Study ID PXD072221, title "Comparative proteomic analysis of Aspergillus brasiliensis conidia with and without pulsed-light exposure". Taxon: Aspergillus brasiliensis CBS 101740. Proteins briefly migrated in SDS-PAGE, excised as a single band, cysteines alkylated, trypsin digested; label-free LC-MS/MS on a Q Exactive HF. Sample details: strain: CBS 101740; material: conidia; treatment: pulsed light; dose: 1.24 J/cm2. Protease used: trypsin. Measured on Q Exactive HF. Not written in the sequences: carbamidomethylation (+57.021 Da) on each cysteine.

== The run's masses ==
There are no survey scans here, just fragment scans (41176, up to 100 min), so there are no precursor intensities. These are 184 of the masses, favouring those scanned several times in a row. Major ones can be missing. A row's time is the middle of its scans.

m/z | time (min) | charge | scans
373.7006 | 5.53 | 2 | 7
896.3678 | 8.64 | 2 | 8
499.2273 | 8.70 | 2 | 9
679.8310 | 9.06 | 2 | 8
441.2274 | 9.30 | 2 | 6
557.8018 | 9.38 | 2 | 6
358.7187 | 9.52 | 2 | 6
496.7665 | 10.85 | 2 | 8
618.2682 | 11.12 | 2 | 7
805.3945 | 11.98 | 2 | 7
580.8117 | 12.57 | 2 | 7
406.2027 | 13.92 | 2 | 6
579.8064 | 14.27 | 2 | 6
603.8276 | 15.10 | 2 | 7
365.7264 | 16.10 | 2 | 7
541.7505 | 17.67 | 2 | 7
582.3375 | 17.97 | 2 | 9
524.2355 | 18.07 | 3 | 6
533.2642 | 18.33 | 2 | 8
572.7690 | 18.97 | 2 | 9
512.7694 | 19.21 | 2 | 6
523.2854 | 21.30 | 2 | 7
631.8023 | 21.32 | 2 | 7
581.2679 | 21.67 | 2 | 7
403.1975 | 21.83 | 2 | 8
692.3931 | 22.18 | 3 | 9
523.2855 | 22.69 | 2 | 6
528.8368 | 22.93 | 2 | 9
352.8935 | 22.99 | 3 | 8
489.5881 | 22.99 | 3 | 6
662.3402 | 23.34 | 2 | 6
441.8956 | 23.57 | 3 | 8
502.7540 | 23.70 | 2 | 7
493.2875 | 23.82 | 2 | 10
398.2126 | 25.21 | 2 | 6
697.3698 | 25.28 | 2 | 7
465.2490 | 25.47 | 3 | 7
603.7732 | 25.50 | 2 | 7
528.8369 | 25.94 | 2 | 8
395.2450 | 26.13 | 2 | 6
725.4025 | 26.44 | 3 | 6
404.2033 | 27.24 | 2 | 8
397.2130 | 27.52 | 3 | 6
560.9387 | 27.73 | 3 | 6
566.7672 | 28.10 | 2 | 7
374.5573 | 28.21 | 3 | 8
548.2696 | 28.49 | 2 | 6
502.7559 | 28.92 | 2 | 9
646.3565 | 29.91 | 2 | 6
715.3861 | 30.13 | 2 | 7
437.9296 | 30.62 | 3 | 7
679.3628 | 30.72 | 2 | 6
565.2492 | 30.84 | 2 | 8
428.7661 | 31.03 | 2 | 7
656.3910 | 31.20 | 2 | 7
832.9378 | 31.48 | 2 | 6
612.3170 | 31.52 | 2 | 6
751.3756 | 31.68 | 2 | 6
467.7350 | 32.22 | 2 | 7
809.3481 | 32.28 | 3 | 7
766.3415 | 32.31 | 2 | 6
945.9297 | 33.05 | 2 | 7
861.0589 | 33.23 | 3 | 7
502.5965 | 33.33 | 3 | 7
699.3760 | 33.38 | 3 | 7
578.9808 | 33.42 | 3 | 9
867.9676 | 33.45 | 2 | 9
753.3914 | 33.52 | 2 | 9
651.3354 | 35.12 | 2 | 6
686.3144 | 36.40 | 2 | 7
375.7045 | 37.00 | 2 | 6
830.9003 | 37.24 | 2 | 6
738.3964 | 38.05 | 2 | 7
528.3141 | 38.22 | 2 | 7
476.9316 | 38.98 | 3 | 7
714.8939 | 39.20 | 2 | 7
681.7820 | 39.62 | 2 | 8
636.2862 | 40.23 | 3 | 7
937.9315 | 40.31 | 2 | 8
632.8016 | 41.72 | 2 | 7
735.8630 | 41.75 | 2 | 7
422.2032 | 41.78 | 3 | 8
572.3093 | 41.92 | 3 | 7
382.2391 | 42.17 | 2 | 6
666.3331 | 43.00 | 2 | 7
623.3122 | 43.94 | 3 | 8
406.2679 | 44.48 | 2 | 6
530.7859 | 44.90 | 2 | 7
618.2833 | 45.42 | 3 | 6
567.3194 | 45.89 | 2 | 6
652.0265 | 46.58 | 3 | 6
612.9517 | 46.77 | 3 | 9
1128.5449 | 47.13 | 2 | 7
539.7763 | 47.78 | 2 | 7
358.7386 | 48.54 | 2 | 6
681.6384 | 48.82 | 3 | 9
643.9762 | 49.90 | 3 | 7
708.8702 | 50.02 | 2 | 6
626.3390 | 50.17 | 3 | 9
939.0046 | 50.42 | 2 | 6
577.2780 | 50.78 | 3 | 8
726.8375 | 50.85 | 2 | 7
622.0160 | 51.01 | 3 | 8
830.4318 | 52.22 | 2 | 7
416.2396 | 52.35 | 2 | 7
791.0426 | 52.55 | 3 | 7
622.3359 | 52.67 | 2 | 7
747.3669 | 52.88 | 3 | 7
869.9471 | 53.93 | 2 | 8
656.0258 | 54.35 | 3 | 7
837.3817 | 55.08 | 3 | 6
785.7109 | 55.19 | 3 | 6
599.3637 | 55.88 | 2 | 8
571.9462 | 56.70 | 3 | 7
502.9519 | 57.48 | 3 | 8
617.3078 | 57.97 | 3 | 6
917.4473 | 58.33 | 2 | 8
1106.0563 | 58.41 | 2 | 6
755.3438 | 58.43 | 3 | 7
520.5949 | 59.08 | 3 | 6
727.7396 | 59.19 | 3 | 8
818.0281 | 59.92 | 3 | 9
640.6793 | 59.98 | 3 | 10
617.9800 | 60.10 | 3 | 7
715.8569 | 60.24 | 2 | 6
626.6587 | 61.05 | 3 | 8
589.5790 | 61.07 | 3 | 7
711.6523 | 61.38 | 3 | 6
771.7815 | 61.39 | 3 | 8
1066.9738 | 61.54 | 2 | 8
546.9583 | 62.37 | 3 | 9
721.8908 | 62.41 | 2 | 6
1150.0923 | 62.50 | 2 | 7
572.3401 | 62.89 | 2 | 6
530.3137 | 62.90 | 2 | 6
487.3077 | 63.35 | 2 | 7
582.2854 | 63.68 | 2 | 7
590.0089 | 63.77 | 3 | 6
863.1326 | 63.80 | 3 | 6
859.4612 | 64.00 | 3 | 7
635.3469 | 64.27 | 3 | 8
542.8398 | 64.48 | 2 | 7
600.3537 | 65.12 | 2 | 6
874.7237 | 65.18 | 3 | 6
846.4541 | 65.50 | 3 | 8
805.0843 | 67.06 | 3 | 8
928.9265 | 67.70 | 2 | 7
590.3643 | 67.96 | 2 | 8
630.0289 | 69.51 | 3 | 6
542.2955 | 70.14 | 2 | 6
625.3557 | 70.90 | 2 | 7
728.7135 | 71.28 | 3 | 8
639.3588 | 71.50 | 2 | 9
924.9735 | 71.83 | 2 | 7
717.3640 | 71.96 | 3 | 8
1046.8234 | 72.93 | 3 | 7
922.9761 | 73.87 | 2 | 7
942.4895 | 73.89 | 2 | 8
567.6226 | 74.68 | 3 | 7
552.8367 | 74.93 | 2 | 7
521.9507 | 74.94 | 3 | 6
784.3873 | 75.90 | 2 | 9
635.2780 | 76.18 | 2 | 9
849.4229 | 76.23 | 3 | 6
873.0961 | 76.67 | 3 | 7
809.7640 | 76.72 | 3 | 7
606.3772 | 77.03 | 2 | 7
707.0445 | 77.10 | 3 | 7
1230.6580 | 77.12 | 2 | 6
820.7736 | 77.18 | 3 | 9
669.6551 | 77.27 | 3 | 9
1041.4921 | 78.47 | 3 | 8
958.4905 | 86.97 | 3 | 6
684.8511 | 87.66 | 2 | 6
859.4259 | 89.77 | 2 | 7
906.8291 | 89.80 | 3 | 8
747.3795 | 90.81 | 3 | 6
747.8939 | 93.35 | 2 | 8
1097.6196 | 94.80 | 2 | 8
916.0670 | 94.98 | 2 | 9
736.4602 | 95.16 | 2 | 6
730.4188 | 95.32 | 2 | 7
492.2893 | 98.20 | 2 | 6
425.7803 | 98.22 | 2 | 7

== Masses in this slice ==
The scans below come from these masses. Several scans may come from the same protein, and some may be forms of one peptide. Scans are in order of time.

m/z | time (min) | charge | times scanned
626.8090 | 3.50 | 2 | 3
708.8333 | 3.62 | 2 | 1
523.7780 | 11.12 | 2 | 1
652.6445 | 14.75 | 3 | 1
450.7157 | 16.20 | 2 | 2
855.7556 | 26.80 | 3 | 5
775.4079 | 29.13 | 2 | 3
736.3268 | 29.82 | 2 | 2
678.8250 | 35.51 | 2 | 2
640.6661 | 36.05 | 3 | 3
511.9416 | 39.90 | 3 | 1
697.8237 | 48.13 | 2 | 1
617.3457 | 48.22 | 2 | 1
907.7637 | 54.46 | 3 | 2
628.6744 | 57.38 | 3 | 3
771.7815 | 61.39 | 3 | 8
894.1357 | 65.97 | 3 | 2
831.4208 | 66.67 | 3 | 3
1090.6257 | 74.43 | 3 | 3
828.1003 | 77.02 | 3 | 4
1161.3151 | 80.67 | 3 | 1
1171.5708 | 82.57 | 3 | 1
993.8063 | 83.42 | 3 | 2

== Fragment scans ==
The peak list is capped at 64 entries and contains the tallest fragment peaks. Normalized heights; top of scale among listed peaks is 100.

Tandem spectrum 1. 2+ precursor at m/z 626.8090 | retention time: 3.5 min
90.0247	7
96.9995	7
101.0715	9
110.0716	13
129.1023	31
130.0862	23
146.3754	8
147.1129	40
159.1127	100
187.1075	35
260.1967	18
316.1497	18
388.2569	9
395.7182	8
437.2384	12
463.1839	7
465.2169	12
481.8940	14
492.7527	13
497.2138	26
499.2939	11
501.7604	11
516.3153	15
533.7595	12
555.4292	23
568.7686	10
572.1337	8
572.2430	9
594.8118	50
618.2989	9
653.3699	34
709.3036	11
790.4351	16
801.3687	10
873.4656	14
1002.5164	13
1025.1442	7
Putative IDs:
#1 SVEM[Oxidation]HHQQLK (0.99)
Protein: Elongation factor 1-alpha (ASPBRDRAFT_180763, A0A1L9UG37)
Assignments: Q immonium at 101.0715 | H immonium at 110.0716 | y1-H2O at 129.1023 | y1-NH3 at 130.0862 | y1 at 147.1129 | a2 at 159.1127 | b2 at 187.1075 | y2 at 260.1967 | b3 at 316.1497 | y3 at 388.2569 | y6++ at 395.7182 | b4 at 463.1839 | b8++ at 497.2138 | y4-NH3 at 499.2939 | y8-CH4SO++ at 501.7604 | y4 at 516.3153 | y8++ at 533.7595 | parent-CH4SO++ at 594.8118 | parent-NH3++ at 618.2989 | y5 at 653.3699 | y6 at 790.4351 | b7-CH4SO at 801.3687 | y7-CH4SO at 873.4656 | y8-CH4SO at 1002.5164

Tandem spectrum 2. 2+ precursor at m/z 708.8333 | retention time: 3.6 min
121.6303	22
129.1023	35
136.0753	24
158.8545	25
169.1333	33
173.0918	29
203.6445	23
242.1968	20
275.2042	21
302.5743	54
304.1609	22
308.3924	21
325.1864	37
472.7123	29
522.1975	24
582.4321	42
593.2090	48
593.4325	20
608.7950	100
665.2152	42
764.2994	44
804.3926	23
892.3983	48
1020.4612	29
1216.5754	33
Putative IDs:
#1 AEPVQKSEDEER (0.90)
Protein: Eisosome protein 1 (ASPBRDRAFT_45014, A0A1L9UGF9)
Assignments: a2 at 173.0918 | y2 at 304.1609 | PVQ internal at 325.1864 | y10++ at 608.7950 | y6 at 764.2994 | y7 at 892.3983 | y8 at 1020.4612 | y10 at 1216.5754

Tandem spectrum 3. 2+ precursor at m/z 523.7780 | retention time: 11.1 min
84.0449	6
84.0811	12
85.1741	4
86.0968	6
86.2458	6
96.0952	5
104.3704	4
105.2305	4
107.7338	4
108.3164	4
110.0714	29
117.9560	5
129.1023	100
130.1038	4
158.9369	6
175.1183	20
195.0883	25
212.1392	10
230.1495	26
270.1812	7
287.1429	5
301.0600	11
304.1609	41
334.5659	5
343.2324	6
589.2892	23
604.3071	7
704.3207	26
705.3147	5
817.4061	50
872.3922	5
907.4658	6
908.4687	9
Putative IDs:
#1 TKLDAVDER (0.99)
Protein: Eisosome protein 1 (ASPBRDRAFT_45014, A0A1L9UGF9)
Assignments: E-H2O immonium at 84.0449 | K-NH3 immonium at 84.0811 | L/I immonium at 86.0968 | y1 at 175.1183 | b2-H2O at 212.1392 | b2 at 230.1495 | y2 at 304.1609 | b3 at 343.2324 | y5 at 589.2892 | y6 at 704.3207 | y7 at 817.4061

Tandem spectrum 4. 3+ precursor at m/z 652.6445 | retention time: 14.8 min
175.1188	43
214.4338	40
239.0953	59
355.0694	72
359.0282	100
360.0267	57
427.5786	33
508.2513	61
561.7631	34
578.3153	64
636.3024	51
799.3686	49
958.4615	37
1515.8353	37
Putative IDs:
#1 AKERQETDAQYQFADR (0.90)
Protein: Eisosome protein 1 (ASPBRDRAFT_45014, A0A1L9UGF9)
Assignments: y1 at 175.1188 | y4 at 508.2513 | y5 at 636.3024 | y6 at 799.3686 | b8 at 958.4615

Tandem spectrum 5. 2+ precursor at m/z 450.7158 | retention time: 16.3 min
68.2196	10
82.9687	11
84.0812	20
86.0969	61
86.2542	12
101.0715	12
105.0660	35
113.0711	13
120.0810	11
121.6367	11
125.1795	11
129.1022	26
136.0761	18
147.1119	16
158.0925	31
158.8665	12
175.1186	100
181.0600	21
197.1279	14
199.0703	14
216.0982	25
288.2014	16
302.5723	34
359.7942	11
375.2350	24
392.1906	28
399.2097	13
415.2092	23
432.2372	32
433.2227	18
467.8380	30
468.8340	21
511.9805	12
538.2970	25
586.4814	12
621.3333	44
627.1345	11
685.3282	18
Putative IDs:
#1 SQM[Oxidation]YSLR (0.99)
Protein: Eisosome protein 1 (ASPBRDRAFT_45014, A0A1L9UGF9)
Assignments: L/I immonium at 86.0969 | Q immonium at 101.0715 | Y immonium at 136.0761 | y1-NH3 at 158.0925 | y1 at 175.1186 | b2-NH3 at 199.0703 | b2 at 216.0982 | y2 at 288.2014 | y3 at 375.2350 | y4 at 538.2970 | y5-CH4SO at 621.3333 | y5 at 685.3282

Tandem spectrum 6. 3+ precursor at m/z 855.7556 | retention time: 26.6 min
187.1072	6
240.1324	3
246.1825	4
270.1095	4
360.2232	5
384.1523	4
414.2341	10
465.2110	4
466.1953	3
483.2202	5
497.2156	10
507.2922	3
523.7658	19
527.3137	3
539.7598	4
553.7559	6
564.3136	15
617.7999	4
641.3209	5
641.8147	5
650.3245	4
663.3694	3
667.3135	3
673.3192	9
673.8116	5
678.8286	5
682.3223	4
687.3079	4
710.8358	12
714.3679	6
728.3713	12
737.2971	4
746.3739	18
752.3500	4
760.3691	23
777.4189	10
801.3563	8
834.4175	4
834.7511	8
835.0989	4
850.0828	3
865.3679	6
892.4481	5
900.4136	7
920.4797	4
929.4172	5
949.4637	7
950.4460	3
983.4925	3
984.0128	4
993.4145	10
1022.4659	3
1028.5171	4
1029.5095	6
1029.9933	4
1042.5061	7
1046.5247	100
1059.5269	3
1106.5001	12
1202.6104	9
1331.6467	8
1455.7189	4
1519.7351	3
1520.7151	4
Putative IDs:
#1 SVEM[Oxidation]HHQQLKEGVPGDNVGFNVK (0.99)
Protein: Elongation factor 1-alpha (ASPBRDRAFT_180763, A0A1L9UG37)
Assignments: b2 at 187.1072 | y2 at 246.1825 | PGD internal at 270.1095 | y3 at 360.2232 | PGDN internal at 384.1523 | KEGV internal at 414.2341 | PGDNV internal at 483.2202 | b8++ at 497.2156 | y4 at 507.2922 | y10++ at 523.7658 | b9++ at 553.7559 | y5 at 564.3136 | b10++ at 617.7999 | y6 at 663.3694 | b11-H2O++ at 673.3192 | b11-NH3++ at 673.8116 | b11++ at 682.3223 | b12++ at 710.8358 | b6 at 737.2971 | b13++ at 760.3691 | y7 at 777.4189 | b7-CH4SO at 801.3563 | parent-CH4SO+++ at 834.4175 | parent-CH4SO+++ M+1 at 834.7511 | parent-NH3+++ at 850.0828 | b7 at 865.3679 | y8 at 892.4481 | b8-CH4SO at 929.4172 | y9 at 949.4637 | y18++ at 983.4925 | b8 at 993.4145 | y10-H2O at 1028.5171 | y10-NH3 at 1029.5095 | b19++ at 1029.9933 | b9-CH4SO at 1042.5061 | y10 at 1046.5247 | b9 at 1106.5001 | y12 at 1202.6104 | y13 at 1331.6467 | b13 at 1519.7351

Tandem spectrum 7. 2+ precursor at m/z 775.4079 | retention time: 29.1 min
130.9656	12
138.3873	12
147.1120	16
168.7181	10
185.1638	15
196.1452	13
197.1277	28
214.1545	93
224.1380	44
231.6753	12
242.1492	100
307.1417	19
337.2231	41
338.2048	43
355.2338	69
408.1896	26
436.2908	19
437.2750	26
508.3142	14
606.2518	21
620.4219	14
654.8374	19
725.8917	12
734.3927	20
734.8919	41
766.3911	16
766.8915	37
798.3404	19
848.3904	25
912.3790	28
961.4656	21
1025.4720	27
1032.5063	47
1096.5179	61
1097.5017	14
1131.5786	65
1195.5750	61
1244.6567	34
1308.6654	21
Putative IDs:
#1 QLIVALNKM[Oxidation]DTCK (0.99)
Protein: Elongation factor 1-alpha (ASPBRDRAFT_180763, A0A1L9UG37)
Assignments: y1 at 147.1120 | a2 at 214.1545 | b2-H2O at 224.1380 | b2 at 242.1492 | y2 at 307.1417 | b3-H2O at 337.2231 | b3-NH3 at 338.2048 | b3 at 355.2338 | y3 at 408.1896 | b4-H2O at 436.2908 | b4-NH3 at 437.2750 | b5-NH3 at 508.3142 | y5-CH4SO at 606.2518 | b6-H2O at 620.4219 | y11++ at 654.8374 | parent-H2O++ at 766.3911 | parent-NH3++ at 766.8915 | y6 at 798.3404 | y7-CH4SO at 848.3904 | y7 at 912.3790 | y8 at 1025.4720 | y9-CH4SO at 1032.5063 | y9 at 1096.5179 | y10-CH4SO at 1131.5786 | y10 at 1195.5750 | y11-CH4SO at 1244.6567 | y11 at 1308.6654

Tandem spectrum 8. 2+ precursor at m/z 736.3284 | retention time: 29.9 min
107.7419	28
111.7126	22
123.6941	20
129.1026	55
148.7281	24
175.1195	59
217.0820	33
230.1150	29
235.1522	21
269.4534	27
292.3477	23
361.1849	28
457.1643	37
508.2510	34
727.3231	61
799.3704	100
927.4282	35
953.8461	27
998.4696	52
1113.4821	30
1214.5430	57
Relative to scan 4, the neutral mass is about 484.27 Da lighter. The peaks in common include scan 4's y1, y4 and y6.
Putative IDs:
#1 QETDAQYQFADR (0.99)
Protein: Eisosome protein 1 (ASPBRDRAFT_45014, A0A1L9UGF9)
Assignments: y1 at 175.1195 | TD internal at 217.0820 | a2 at 230.1150 | y3 at 361.1849 | b4-NH3 at 457.1643 | y4 at 508.2510 | parent-H2O++ at 727.3231 | y6 at 799.3704 | y7 at 927.4282 | y8 at 998.4696 | y9 at 1113.4821 | y10 at 1214.5430

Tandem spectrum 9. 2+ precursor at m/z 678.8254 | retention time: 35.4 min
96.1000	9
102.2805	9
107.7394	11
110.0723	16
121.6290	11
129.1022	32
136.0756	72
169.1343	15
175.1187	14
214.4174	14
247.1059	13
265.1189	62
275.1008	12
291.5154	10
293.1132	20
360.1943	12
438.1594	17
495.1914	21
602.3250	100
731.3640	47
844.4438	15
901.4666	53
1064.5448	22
Putative IDs:
#1 EYYGIEPQTTR (0.99)
Protein: Eisosome protein 1 (ASPBRDRAFT_45014, A0A1L9UGF9)
Assignments: Y immonium at 136.0756 | y1 at 175.1187 | a2 at 265.1189 | b2-H2O at 275.1008 | b2 at 293.1132 | y3-NH3 at 360.1943 | b3-H2O at 438.1594 | b4-H2O at 495.1914 | y5 at 602.3250 | y6 at 731.3640 | y7 at 844.4438 | y8 at 901.4666 | y9 at 1064.5448

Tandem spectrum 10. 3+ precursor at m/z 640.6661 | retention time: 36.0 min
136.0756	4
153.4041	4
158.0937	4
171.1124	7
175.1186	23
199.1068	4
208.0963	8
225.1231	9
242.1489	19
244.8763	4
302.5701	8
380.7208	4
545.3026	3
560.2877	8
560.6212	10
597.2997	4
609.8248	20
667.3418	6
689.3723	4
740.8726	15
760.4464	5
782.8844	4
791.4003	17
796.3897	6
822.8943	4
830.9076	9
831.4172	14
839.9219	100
Putative IDs:
#1 LQPTFDEITDRAETKR (0.99)
Protein: Eisosome protein 1 (ASPBRDRAFT_45014, A0A1L9UGF9)
Assignments: y1-NH3 at 158.0937 | PT-CO internal at 171.1124 | y1 at 175.1186 | PT internal at 199.1068 | b2-NH3 at 225.1231 | b2 at 242.1489 | y6++ at 380.7208 | y9++ at 545.3026 | y14+++ at 560.2877 | y14+++ M+1 at 560.6212 | y10++ at 609.8248 | y11++ at 667.3418 | y12++ at 740.8726 | y6 at 760.4464 | y13-NH3++ at 782.8844 | y13++ at 791.4003 | y14-H2O++ at 830.9076 | y14-NH3++ at 831.4172 | y14++ at 839.9219

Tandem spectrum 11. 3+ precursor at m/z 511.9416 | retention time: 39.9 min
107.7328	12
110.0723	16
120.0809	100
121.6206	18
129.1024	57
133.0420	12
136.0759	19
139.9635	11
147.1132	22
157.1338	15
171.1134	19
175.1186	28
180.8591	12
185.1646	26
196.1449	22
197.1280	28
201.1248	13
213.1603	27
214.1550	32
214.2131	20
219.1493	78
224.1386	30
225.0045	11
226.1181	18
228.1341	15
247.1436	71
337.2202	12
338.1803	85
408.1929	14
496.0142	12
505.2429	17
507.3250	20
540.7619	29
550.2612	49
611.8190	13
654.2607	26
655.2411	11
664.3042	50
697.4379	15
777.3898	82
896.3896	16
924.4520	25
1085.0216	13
Against scan 7, the neutral mass is about 16.00 Da lighter. Shared peaks include scan 7's y1 and y3. Shifted by that mass: that scan's y7 to 896.3896.
Putative IDs:
#1 QLIVALNKMDTCK (0.99)
Protein: Elongation factor 1-alpha (ASPBRDRAFT_180763, A0A1L9UG37)
Assignments: y1-H2O at 129.1024 | C(cam) immonium at 133.0420 | y1 at 147.1132 | a2 at 214.1550 | b2-H2O at 224.1386 | b3-H2O at 337.2202 | y3 at 408.1929 | y8++ at 505.2429 | b5-H2O at 507.3250 | y9++ at 540.7619 | y5 at 654.2607 | y7 at 896.3896
Likely interfering peptide: VFLNPDYR, charge 2, m/z 512.27; its peaks: y1 at 175.1186 | b2 at 247.1436 | y2 at 338.1803 | y4 at 550.2612 | y5 at 664.3042 | y6 at 777.3898 | y7 at 924.4520

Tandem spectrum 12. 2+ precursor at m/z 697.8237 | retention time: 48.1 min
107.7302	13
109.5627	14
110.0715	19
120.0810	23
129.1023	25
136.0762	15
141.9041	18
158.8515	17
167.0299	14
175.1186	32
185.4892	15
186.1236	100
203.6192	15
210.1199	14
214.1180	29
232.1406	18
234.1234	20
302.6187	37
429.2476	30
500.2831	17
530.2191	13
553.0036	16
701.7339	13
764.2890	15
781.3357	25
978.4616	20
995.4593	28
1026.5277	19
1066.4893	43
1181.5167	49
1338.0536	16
Putative IDs:
#1 NVDATIQSMEMR (0.90)
Protein: Eisosome protein 1 (ASPBRDRAFT_45014, A0A1L9UGF9)
Assignments: y1 at 175.1186 | a2 at 186.1236 | b2 at 214.1180 | y6 at 781.3357 | y8 at 995.4593 | y9 at 1066.4893 | y10 at 1181.5167

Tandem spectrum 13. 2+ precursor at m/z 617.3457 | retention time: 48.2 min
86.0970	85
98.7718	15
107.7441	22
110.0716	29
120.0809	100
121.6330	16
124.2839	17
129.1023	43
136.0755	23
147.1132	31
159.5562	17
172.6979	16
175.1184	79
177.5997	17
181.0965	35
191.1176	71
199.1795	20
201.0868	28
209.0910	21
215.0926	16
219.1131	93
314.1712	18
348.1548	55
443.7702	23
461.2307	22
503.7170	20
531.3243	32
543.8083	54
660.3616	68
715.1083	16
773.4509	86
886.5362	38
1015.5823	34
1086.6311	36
Putative IDs:
#1 FAELLEKIDR (0.99)
Protein: Elongation factor 1-alpha (ASPBRDRAFT_180763, A0A1L9UG37)
Assignments: L/I immonium at 86.0970 | F immonium at 120.0809 | y1 at 175.1184 | a2 at 191.1176 | AE internal at 201.0868 | b2 at 219.1131 | AEL internal at 314.1712 | b3 at 348.1548 | y7++ at 443.7702 | b4 at 461.2307 | y4 at 531.3243 | y9++ at 543.8083 | y5 at 660.3616 | y6 at 773.4509 | y7 at 886.5362 | y8 at 1015.5823

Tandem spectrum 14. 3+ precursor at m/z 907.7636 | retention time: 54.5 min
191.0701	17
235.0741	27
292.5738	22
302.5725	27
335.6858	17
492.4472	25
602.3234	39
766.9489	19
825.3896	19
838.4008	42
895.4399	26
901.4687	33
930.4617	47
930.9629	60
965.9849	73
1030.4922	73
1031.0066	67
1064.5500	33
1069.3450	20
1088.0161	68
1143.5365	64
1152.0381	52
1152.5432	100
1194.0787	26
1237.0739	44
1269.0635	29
Relative to scan 9, this peptide measures about 1364.63 Da heavier. Shared peaks include that scan's y5, y8 and y9.
Putative IDs:
#1 LASM[Oxidation]QDEAAIYREYYGIEPQTTR (0.90)
Protein: Eisosome protein 1 (ASPBRDRAFT_45014, A0A1L9UGF9)
Assignments: SM[Oxidation] internal at 235.0741 | y5 at 602.3234 | y13++ at 838.4008 | y8 at 901.4687 | y15++ at 930.4617 | y15++ M+1 at 930.9629 | y16++ at 965.9849 | y17++ at 1030.4922 | y9 at 1064.5500 | y18++ at 1088.0161 | y19-NH3++ at 1143.5365 | y19++ at 1152.0381 | y19++ M+1 at 1152.5432 | y21-CH4SO++ at 1237.0739 | y21++ at 1269.0635

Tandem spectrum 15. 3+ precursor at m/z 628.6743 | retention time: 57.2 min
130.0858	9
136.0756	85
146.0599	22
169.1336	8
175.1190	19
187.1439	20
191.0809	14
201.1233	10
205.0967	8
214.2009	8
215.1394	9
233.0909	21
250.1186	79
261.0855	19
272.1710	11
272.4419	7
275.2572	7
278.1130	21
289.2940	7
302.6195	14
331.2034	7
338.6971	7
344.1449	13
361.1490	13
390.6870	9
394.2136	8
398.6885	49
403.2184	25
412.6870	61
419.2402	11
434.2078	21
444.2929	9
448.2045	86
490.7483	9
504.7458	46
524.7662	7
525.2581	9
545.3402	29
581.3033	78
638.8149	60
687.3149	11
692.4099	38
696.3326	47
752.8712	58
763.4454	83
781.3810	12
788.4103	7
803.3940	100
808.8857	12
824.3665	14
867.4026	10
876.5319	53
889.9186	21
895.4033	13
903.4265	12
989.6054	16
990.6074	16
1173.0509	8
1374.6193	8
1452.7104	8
Putative IDs:
#1 DGQTREHALLAFTLGVR (0.99)
Protein: Elongation factor 1-alpha (ASPBRDRAFT_180763, A0A1L9UG37)
Assignments: y1 at 175.1190 | b7++ at 412.6870 | y4 at 444.2929 | b8++ at 448.2045 | b9++ at 504.7458 | y5 at 545.3402 | y6 at 692.4099 | y7 at 763.4454 | b7 at 824.3665 | a8 at 867.4026 | y8 at 876.5319 | b8 at 895.4033 | y9 at 989.6054 | y9 M+1 at 990.6074

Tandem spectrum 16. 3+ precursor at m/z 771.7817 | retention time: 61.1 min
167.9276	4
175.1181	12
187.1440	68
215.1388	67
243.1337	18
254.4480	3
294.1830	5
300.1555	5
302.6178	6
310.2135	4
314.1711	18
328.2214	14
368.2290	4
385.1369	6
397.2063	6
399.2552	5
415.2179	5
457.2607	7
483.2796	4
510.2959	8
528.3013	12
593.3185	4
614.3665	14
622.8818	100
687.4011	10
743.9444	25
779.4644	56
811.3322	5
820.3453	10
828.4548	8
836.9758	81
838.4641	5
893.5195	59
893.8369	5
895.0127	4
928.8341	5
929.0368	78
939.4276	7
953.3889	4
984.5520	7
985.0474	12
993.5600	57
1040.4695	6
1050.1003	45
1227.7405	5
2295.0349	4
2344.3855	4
Putative IDs:
#1 TLLEAIDAIEPPVRPANKPLR (0.99)
Protein: Elongation factor 1-alpha (ASPBRDRAFT_180763, A0A1L9UG37)
Assignments: y1 at 175.1181 | a2 at 187.1440 | b2 at 215.1388 | LE internal at 243.1337 | PPV internal at 294.1830 | AID internal at 300.1555 | b3-H2O at 310.2135 | LEA internal at 314.1711 | b3 at 328.2214 | y3-NH3 at 368.2290 | b4 at 457.2607 | b5-H2O at 510.2959 | b5 at 528.3013 | y11-NH3++ at 614.3665 | y11++ at 622.8818 | y12++ at 687.4011 | y13++ at 743.9444 | y14++ at 779.4644 | y15-NH3++ at 828.4548 | y15++ at 836.9758 | y16++ at 893.5195 | y17++ at 929.0368 | y18-H2O++ at 984.5520 | y18-NH3++ at 985.0474 | y18++ at 993.5600 | y19++ at 1050.1003 | y11-NH3 at 1227.7405

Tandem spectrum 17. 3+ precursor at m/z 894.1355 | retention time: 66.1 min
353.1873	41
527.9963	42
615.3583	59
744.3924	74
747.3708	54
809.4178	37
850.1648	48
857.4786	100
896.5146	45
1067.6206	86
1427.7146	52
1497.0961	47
Putative IDs:
#1 IVGATAHFVTSDLDEGPIIEQNVVR (0.90)
Protein: ACT domain-containing protein (ASPBRDRAFT_27445, A0A1L9URV1)
Assignments: y5 at 615.3583 | y6 at 744.3924 | y7 at 857.4786 | b9 at 896.5146 | y9 at 1067.6206 | b14 at 1427.7146

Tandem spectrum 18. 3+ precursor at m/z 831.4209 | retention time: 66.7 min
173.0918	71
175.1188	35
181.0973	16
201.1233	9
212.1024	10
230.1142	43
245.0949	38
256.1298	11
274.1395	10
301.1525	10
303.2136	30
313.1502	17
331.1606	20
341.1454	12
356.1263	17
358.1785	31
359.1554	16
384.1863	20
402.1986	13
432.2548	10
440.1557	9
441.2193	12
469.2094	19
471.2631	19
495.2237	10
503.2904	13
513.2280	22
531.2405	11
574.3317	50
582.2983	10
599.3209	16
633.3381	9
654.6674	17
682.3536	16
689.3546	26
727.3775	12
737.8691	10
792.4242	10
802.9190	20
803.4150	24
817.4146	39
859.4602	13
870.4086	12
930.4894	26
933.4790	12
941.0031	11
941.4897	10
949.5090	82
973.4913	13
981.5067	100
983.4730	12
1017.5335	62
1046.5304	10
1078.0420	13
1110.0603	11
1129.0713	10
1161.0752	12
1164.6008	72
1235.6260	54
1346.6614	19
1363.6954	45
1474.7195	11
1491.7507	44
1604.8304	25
Putative IDs:
#1 TATGAEPM[Oxidation]ILQQAFSLQDAAEKR (0.99)
Protein: Eisosome protein 1 (ASPBRDRAFT_45014, A0A1L9UGF9)
Assignments: b2 at 173.0918 | y1 at 175.1188 | SL internal at 201.1233 | ATG-H2O internal at 212.1024 | ATG internal at 230.1142 | PM[Oxidation] internal at 245.0949 | b3-H2O at 256.1298 | b3 at 274.1395 | ATGA internal at 301.1525 | y2 at 303.2136 | b4-H2O at 313.1502 | b4 at 331.1606 | PM[Oxidation]I internal at 358.1785 | TGAE internal at 359.1554 | b5-H2O at 384.1863 | b5 at 402.1986 | y3 at 432.2548 | PM[Oxidation]IL internal at 471.2631 | y4 at 503.2904 | b6-H2O at 513.2280 | b6 at 531.2405 | y5 at 574.3317 | PM[Oxidation]ILQ internal at 599.3209 | y12++ at 682.3536 | y6 at 689.3546 | PM[Oxidation]ILQQ internal at 727.3775 | y13-NH3++ at 737.8691 | y14++ at 802.9190 | y14++ M+1 at 803.4150 | y7 at 817.4146 | y15++ at 859.4602 | b9-H2O at 870.4086 | y8 at 930.4894 | y17-CH4SO++ at 949.5090 | y17++ at 981.5067 | b10-H2O at 983.4730 | y9 at 1017.5335 | y20++ at 1110.0603 | y10 at 1164.6008 | y11 at 1235.6260 | y12-NH3 at 1346.6614 | y12 at 1363.6954 | y13-NH3 at 1474.7195 | y13 at 1491.7507 | y14 at 1604.8304

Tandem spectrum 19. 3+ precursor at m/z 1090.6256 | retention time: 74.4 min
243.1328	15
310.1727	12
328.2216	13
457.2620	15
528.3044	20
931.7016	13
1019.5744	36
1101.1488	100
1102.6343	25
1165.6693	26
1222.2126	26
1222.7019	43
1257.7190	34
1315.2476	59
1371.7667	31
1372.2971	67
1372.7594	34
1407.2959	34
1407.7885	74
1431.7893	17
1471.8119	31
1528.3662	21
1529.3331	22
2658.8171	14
Relative to scan 16, the neutral mass is about 956.53 Da heavier. The peaks in common include that scan's b3, b4 and b5. Shifted by that mass, divided by the ion's charge: scan 16's y11++ to 1101.1488 (y19++ here), y12++ to 1165.6693 (y20++ here), y13++ to 1222.2126 (y21++ here), y14++ to 1257.7190 (y22++ here), y15++ to 1315.2476 (y23++ here).
Putative IDs:
#1 TLLEAIDAIEPPVRPANKPLRLPLQDVYK (0.90)
Protein: Elongation factor 1-alpha (ASPBRDRAFT_180763, A0A1L9UG37)
Assignments: LE internal at 243.1328 | y2 at 310.1727 | b3 at 328.2216 | b4 at 457.2620 | b5 at 528.3044 | y19++ at 1101.1488 | y20++ at 1165.6693 | y21++ at 1222.2126 | y22++ at 1257.7190 | y23++ at 1315.2476 | y24++ at 1371.7667 | y25++ at 1407.2959 | y25++ M+1 at 1407.7885 | y26++ at 1471.8119 | y27++ at 1528.3662

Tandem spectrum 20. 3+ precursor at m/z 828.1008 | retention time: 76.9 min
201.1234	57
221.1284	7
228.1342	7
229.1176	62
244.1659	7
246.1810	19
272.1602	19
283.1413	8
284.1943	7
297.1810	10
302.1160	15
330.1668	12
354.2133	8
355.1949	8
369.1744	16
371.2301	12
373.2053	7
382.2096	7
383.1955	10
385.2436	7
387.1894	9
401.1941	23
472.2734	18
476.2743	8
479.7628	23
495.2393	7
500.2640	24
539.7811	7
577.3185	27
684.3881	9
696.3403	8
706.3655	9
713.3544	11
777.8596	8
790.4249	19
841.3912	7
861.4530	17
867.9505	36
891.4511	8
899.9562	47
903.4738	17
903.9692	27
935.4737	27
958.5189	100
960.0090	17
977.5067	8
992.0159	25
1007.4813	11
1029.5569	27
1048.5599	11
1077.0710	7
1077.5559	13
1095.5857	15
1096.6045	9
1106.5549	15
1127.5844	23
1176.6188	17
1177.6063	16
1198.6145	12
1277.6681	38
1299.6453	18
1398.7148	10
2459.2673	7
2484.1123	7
Putative IDs: no reliable match

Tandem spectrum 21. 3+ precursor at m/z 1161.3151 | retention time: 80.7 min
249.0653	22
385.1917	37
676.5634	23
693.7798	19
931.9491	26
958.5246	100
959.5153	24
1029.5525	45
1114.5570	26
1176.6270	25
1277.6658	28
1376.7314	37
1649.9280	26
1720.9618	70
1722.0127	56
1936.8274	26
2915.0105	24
Putative IDs:
#1 ISGIGTVPVGRVETGIIAPGMVVTFAPANVTTEVK isolated at M+1 (0.60)
Protein: Elongation factor 1-alpha (ASPBRDRAFT_180763, A0A1L9UG37), if the peptide is right
Assignments: y9 at 958.5246 | y10 at 1029.5525 | y11 at 1176.6270 | y12 at 1277.6658 | y13 at 1376.7314 | b17 at 1649.9280 | b18 at 1720.9618

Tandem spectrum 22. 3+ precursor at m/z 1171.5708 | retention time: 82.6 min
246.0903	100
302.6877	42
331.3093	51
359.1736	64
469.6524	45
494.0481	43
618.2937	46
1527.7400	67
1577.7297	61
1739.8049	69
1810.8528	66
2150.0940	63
Putative IDs:
#1 NMITGTSQADCAILIIASGTGEFEAGISKDGQTR (0.60)
Protein: Elongation factor 1-alpha (ASPBRDRAFT_180763, A0A1L9UG37), if the peptide is right
Assignments: b2 at 246.0903 | b3 at 359.1736 | b6 at 618.2937 | y15-H2O at 1577.7297 | y17 at 1739.8049 | y18 at 1810.8528 | y21 at 2150.0940

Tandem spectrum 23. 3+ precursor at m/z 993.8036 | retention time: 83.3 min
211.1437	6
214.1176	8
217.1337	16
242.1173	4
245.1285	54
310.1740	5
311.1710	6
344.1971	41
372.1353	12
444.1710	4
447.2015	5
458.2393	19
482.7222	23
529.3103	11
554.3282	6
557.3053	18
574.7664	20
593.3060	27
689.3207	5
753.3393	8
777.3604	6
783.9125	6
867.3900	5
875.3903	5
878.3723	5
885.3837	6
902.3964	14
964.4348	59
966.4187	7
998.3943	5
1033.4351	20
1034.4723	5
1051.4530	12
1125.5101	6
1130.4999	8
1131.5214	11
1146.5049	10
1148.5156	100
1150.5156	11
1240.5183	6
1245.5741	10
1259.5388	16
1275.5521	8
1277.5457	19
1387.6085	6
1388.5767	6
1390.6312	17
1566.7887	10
Putative IDs:
#1 NVPFVPISGFNGDNMLEPSPNCPWYK (0.90)
Protein: Elongation factor 1-alpha (ASPBRDRAFT_180763, A0A1L9UG37)
Assignments: PI internal at 211.1437 | b2 at 214.1176 | PF-CO internal at 217.1337 | PF internal at 245.1285 | y2 at 310.1740 | b3 at 311.1710 | VPF internal at 344.1971 | PNC internal at 372.1353 | CPW internal at 444.1710 | PWY internal at 447.2015 | b4 at 458.2393 | y7++ at 482.7222 | a5 at 529.3103 | PFVPI internal at 554.3282 | b5 at 557.3053 | y9++ at 574.7664 | y4 at 593.3060 | y5 at 753.3393 | y6 at 867.3900 | y7 at 964.4348 | y8 at 1051.4530 | y9-H2O at 1130.4999 | y9 at 1148.5156 | y10-H2O at 1259.5388 | y10 at 1277.5457 | y11 at 1390.6312

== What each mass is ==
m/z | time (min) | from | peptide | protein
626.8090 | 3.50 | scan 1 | SVEM[Oxidation]HHQQLK | Elongation factor 1-alpha (A0A1L9UG37)
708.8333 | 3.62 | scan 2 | AEPVQKSEDEER | Eisosome protein 1 (A0A1L9UGF9)
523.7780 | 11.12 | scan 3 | TKLDAVDER | Eisosome protein 1 (A0A1L9UGF9)
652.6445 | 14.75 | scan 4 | AKERQETDAQYQFADR | Eisosome protein 1 (A0A1L9UGF9)
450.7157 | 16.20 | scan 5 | SQM[Oxidation]YSLR | Eisosome protein 1 (A0A1L9UGF9)
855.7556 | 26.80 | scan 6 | SVEM[Oxidation]HHQQLKEGVPGDNVGFNVK | Elongation factor 1-alpha (A0A1L9UG37)
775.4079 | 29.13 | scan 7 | QLIVALNKM[Oxidation]DTCK | Elongation factor 1-alpha (A0A1L9UG37)
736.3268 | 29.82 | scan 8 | QETDAQYQFADR | Eisosome protein 1 (A0A1L9UGF9)
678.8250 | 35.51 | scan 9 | EYYGIEPQTTR | Eisosome protein 1 (A0A1L9UGF9)
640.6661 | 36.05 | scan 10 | LQPTFDEITDRAETKR | Eisosome protein 1 (A0A1L9UGF9)
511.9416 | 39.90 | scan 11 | QLIVALNKMDTCK | Elongation factor 1-alpha (A0A1L9UG37)
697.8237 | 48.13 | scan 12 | NVDATIQSMEMR | Eisosome protein 1 (A0A1L9UGF9)
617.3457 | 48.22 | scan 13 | FAELLEKIDR | Elongation factor 1-alpha (A0A1L9UG37)
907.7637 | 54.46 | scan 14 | LASM[Oxidation]QDEAAIYREYYGIEPQTTR | Eisosome protein 1 (A0A1L9UGF9)
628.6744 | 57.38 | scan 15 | DGQTREHALLAFTLGVR | Elongation factor 1-alpha (A0A1L9UG37)
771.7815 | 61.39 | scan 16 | TLLEAIDAIEPPVRPANKPLR | Elongation factor 1-alpha (A0A1L9UG37)
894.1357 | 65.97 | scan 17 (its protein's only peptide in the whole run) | IVGATAHFVTSDLDEGPIIEQNVVR | ACT domain-containing protein (A0A1L9URV1) (rests on one peptide)
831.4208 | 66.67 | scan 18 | TATGAEPM[Oxidation]ILQQAFSLQDAAEKR | Eisosome protein 1 (A0A1L9UGF9)
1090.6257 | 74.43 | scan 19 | TLLEAIDAIEPPVRPANKPLRLPLQDVYK | Elongation factor 1-alpha (A0A1L9UG37)
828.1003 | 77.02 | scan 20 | not assigned | -
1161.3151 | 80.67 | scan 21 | ISGIGTVPVGRVETGIIAPGMVVTFAPANVTTEVK isolated at M+1 (uncertain) | Elongation factor 1-alpha (A0A1L9UG37), if the peptide is right
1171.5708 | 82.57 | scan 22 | NMITGTSQADCAILIIASGTGEFEAGISKDGQTR (uncertain) | Elongation factor 1-alpha (A0A1L9UG37), if the peptide is right
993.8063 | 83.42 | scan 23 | NVPFVPISGFNGDNMLEPSPNCPWYK | Elongation factor 1-alpha (A0A1L9UG37)

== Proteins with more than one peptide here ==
- Scans 1, 6, 7, 11, 13, 15, 16, 19 and 23: 8 peptides of Elongation factor 1-alpha (ASPBRDRAFT_180763, A0A1L9UG37). These scans cover residues 131-160, 186-211, 226-254, 290-312 and 371-380 of its 460 residues. Scans 21 and 22 may belong here too.
- Scans 2, 3, 4, 5, 8, 9, 10, 12, 14 and 18: 10 peptides of Eisosome protein 1 (ASPBRDRAFT_45014, A0A1L9UGF9). These scans cover residues 262-284, 289-311, 340-355, 370-381, 405-420, 442-457 and 683-694 of its 856 residues.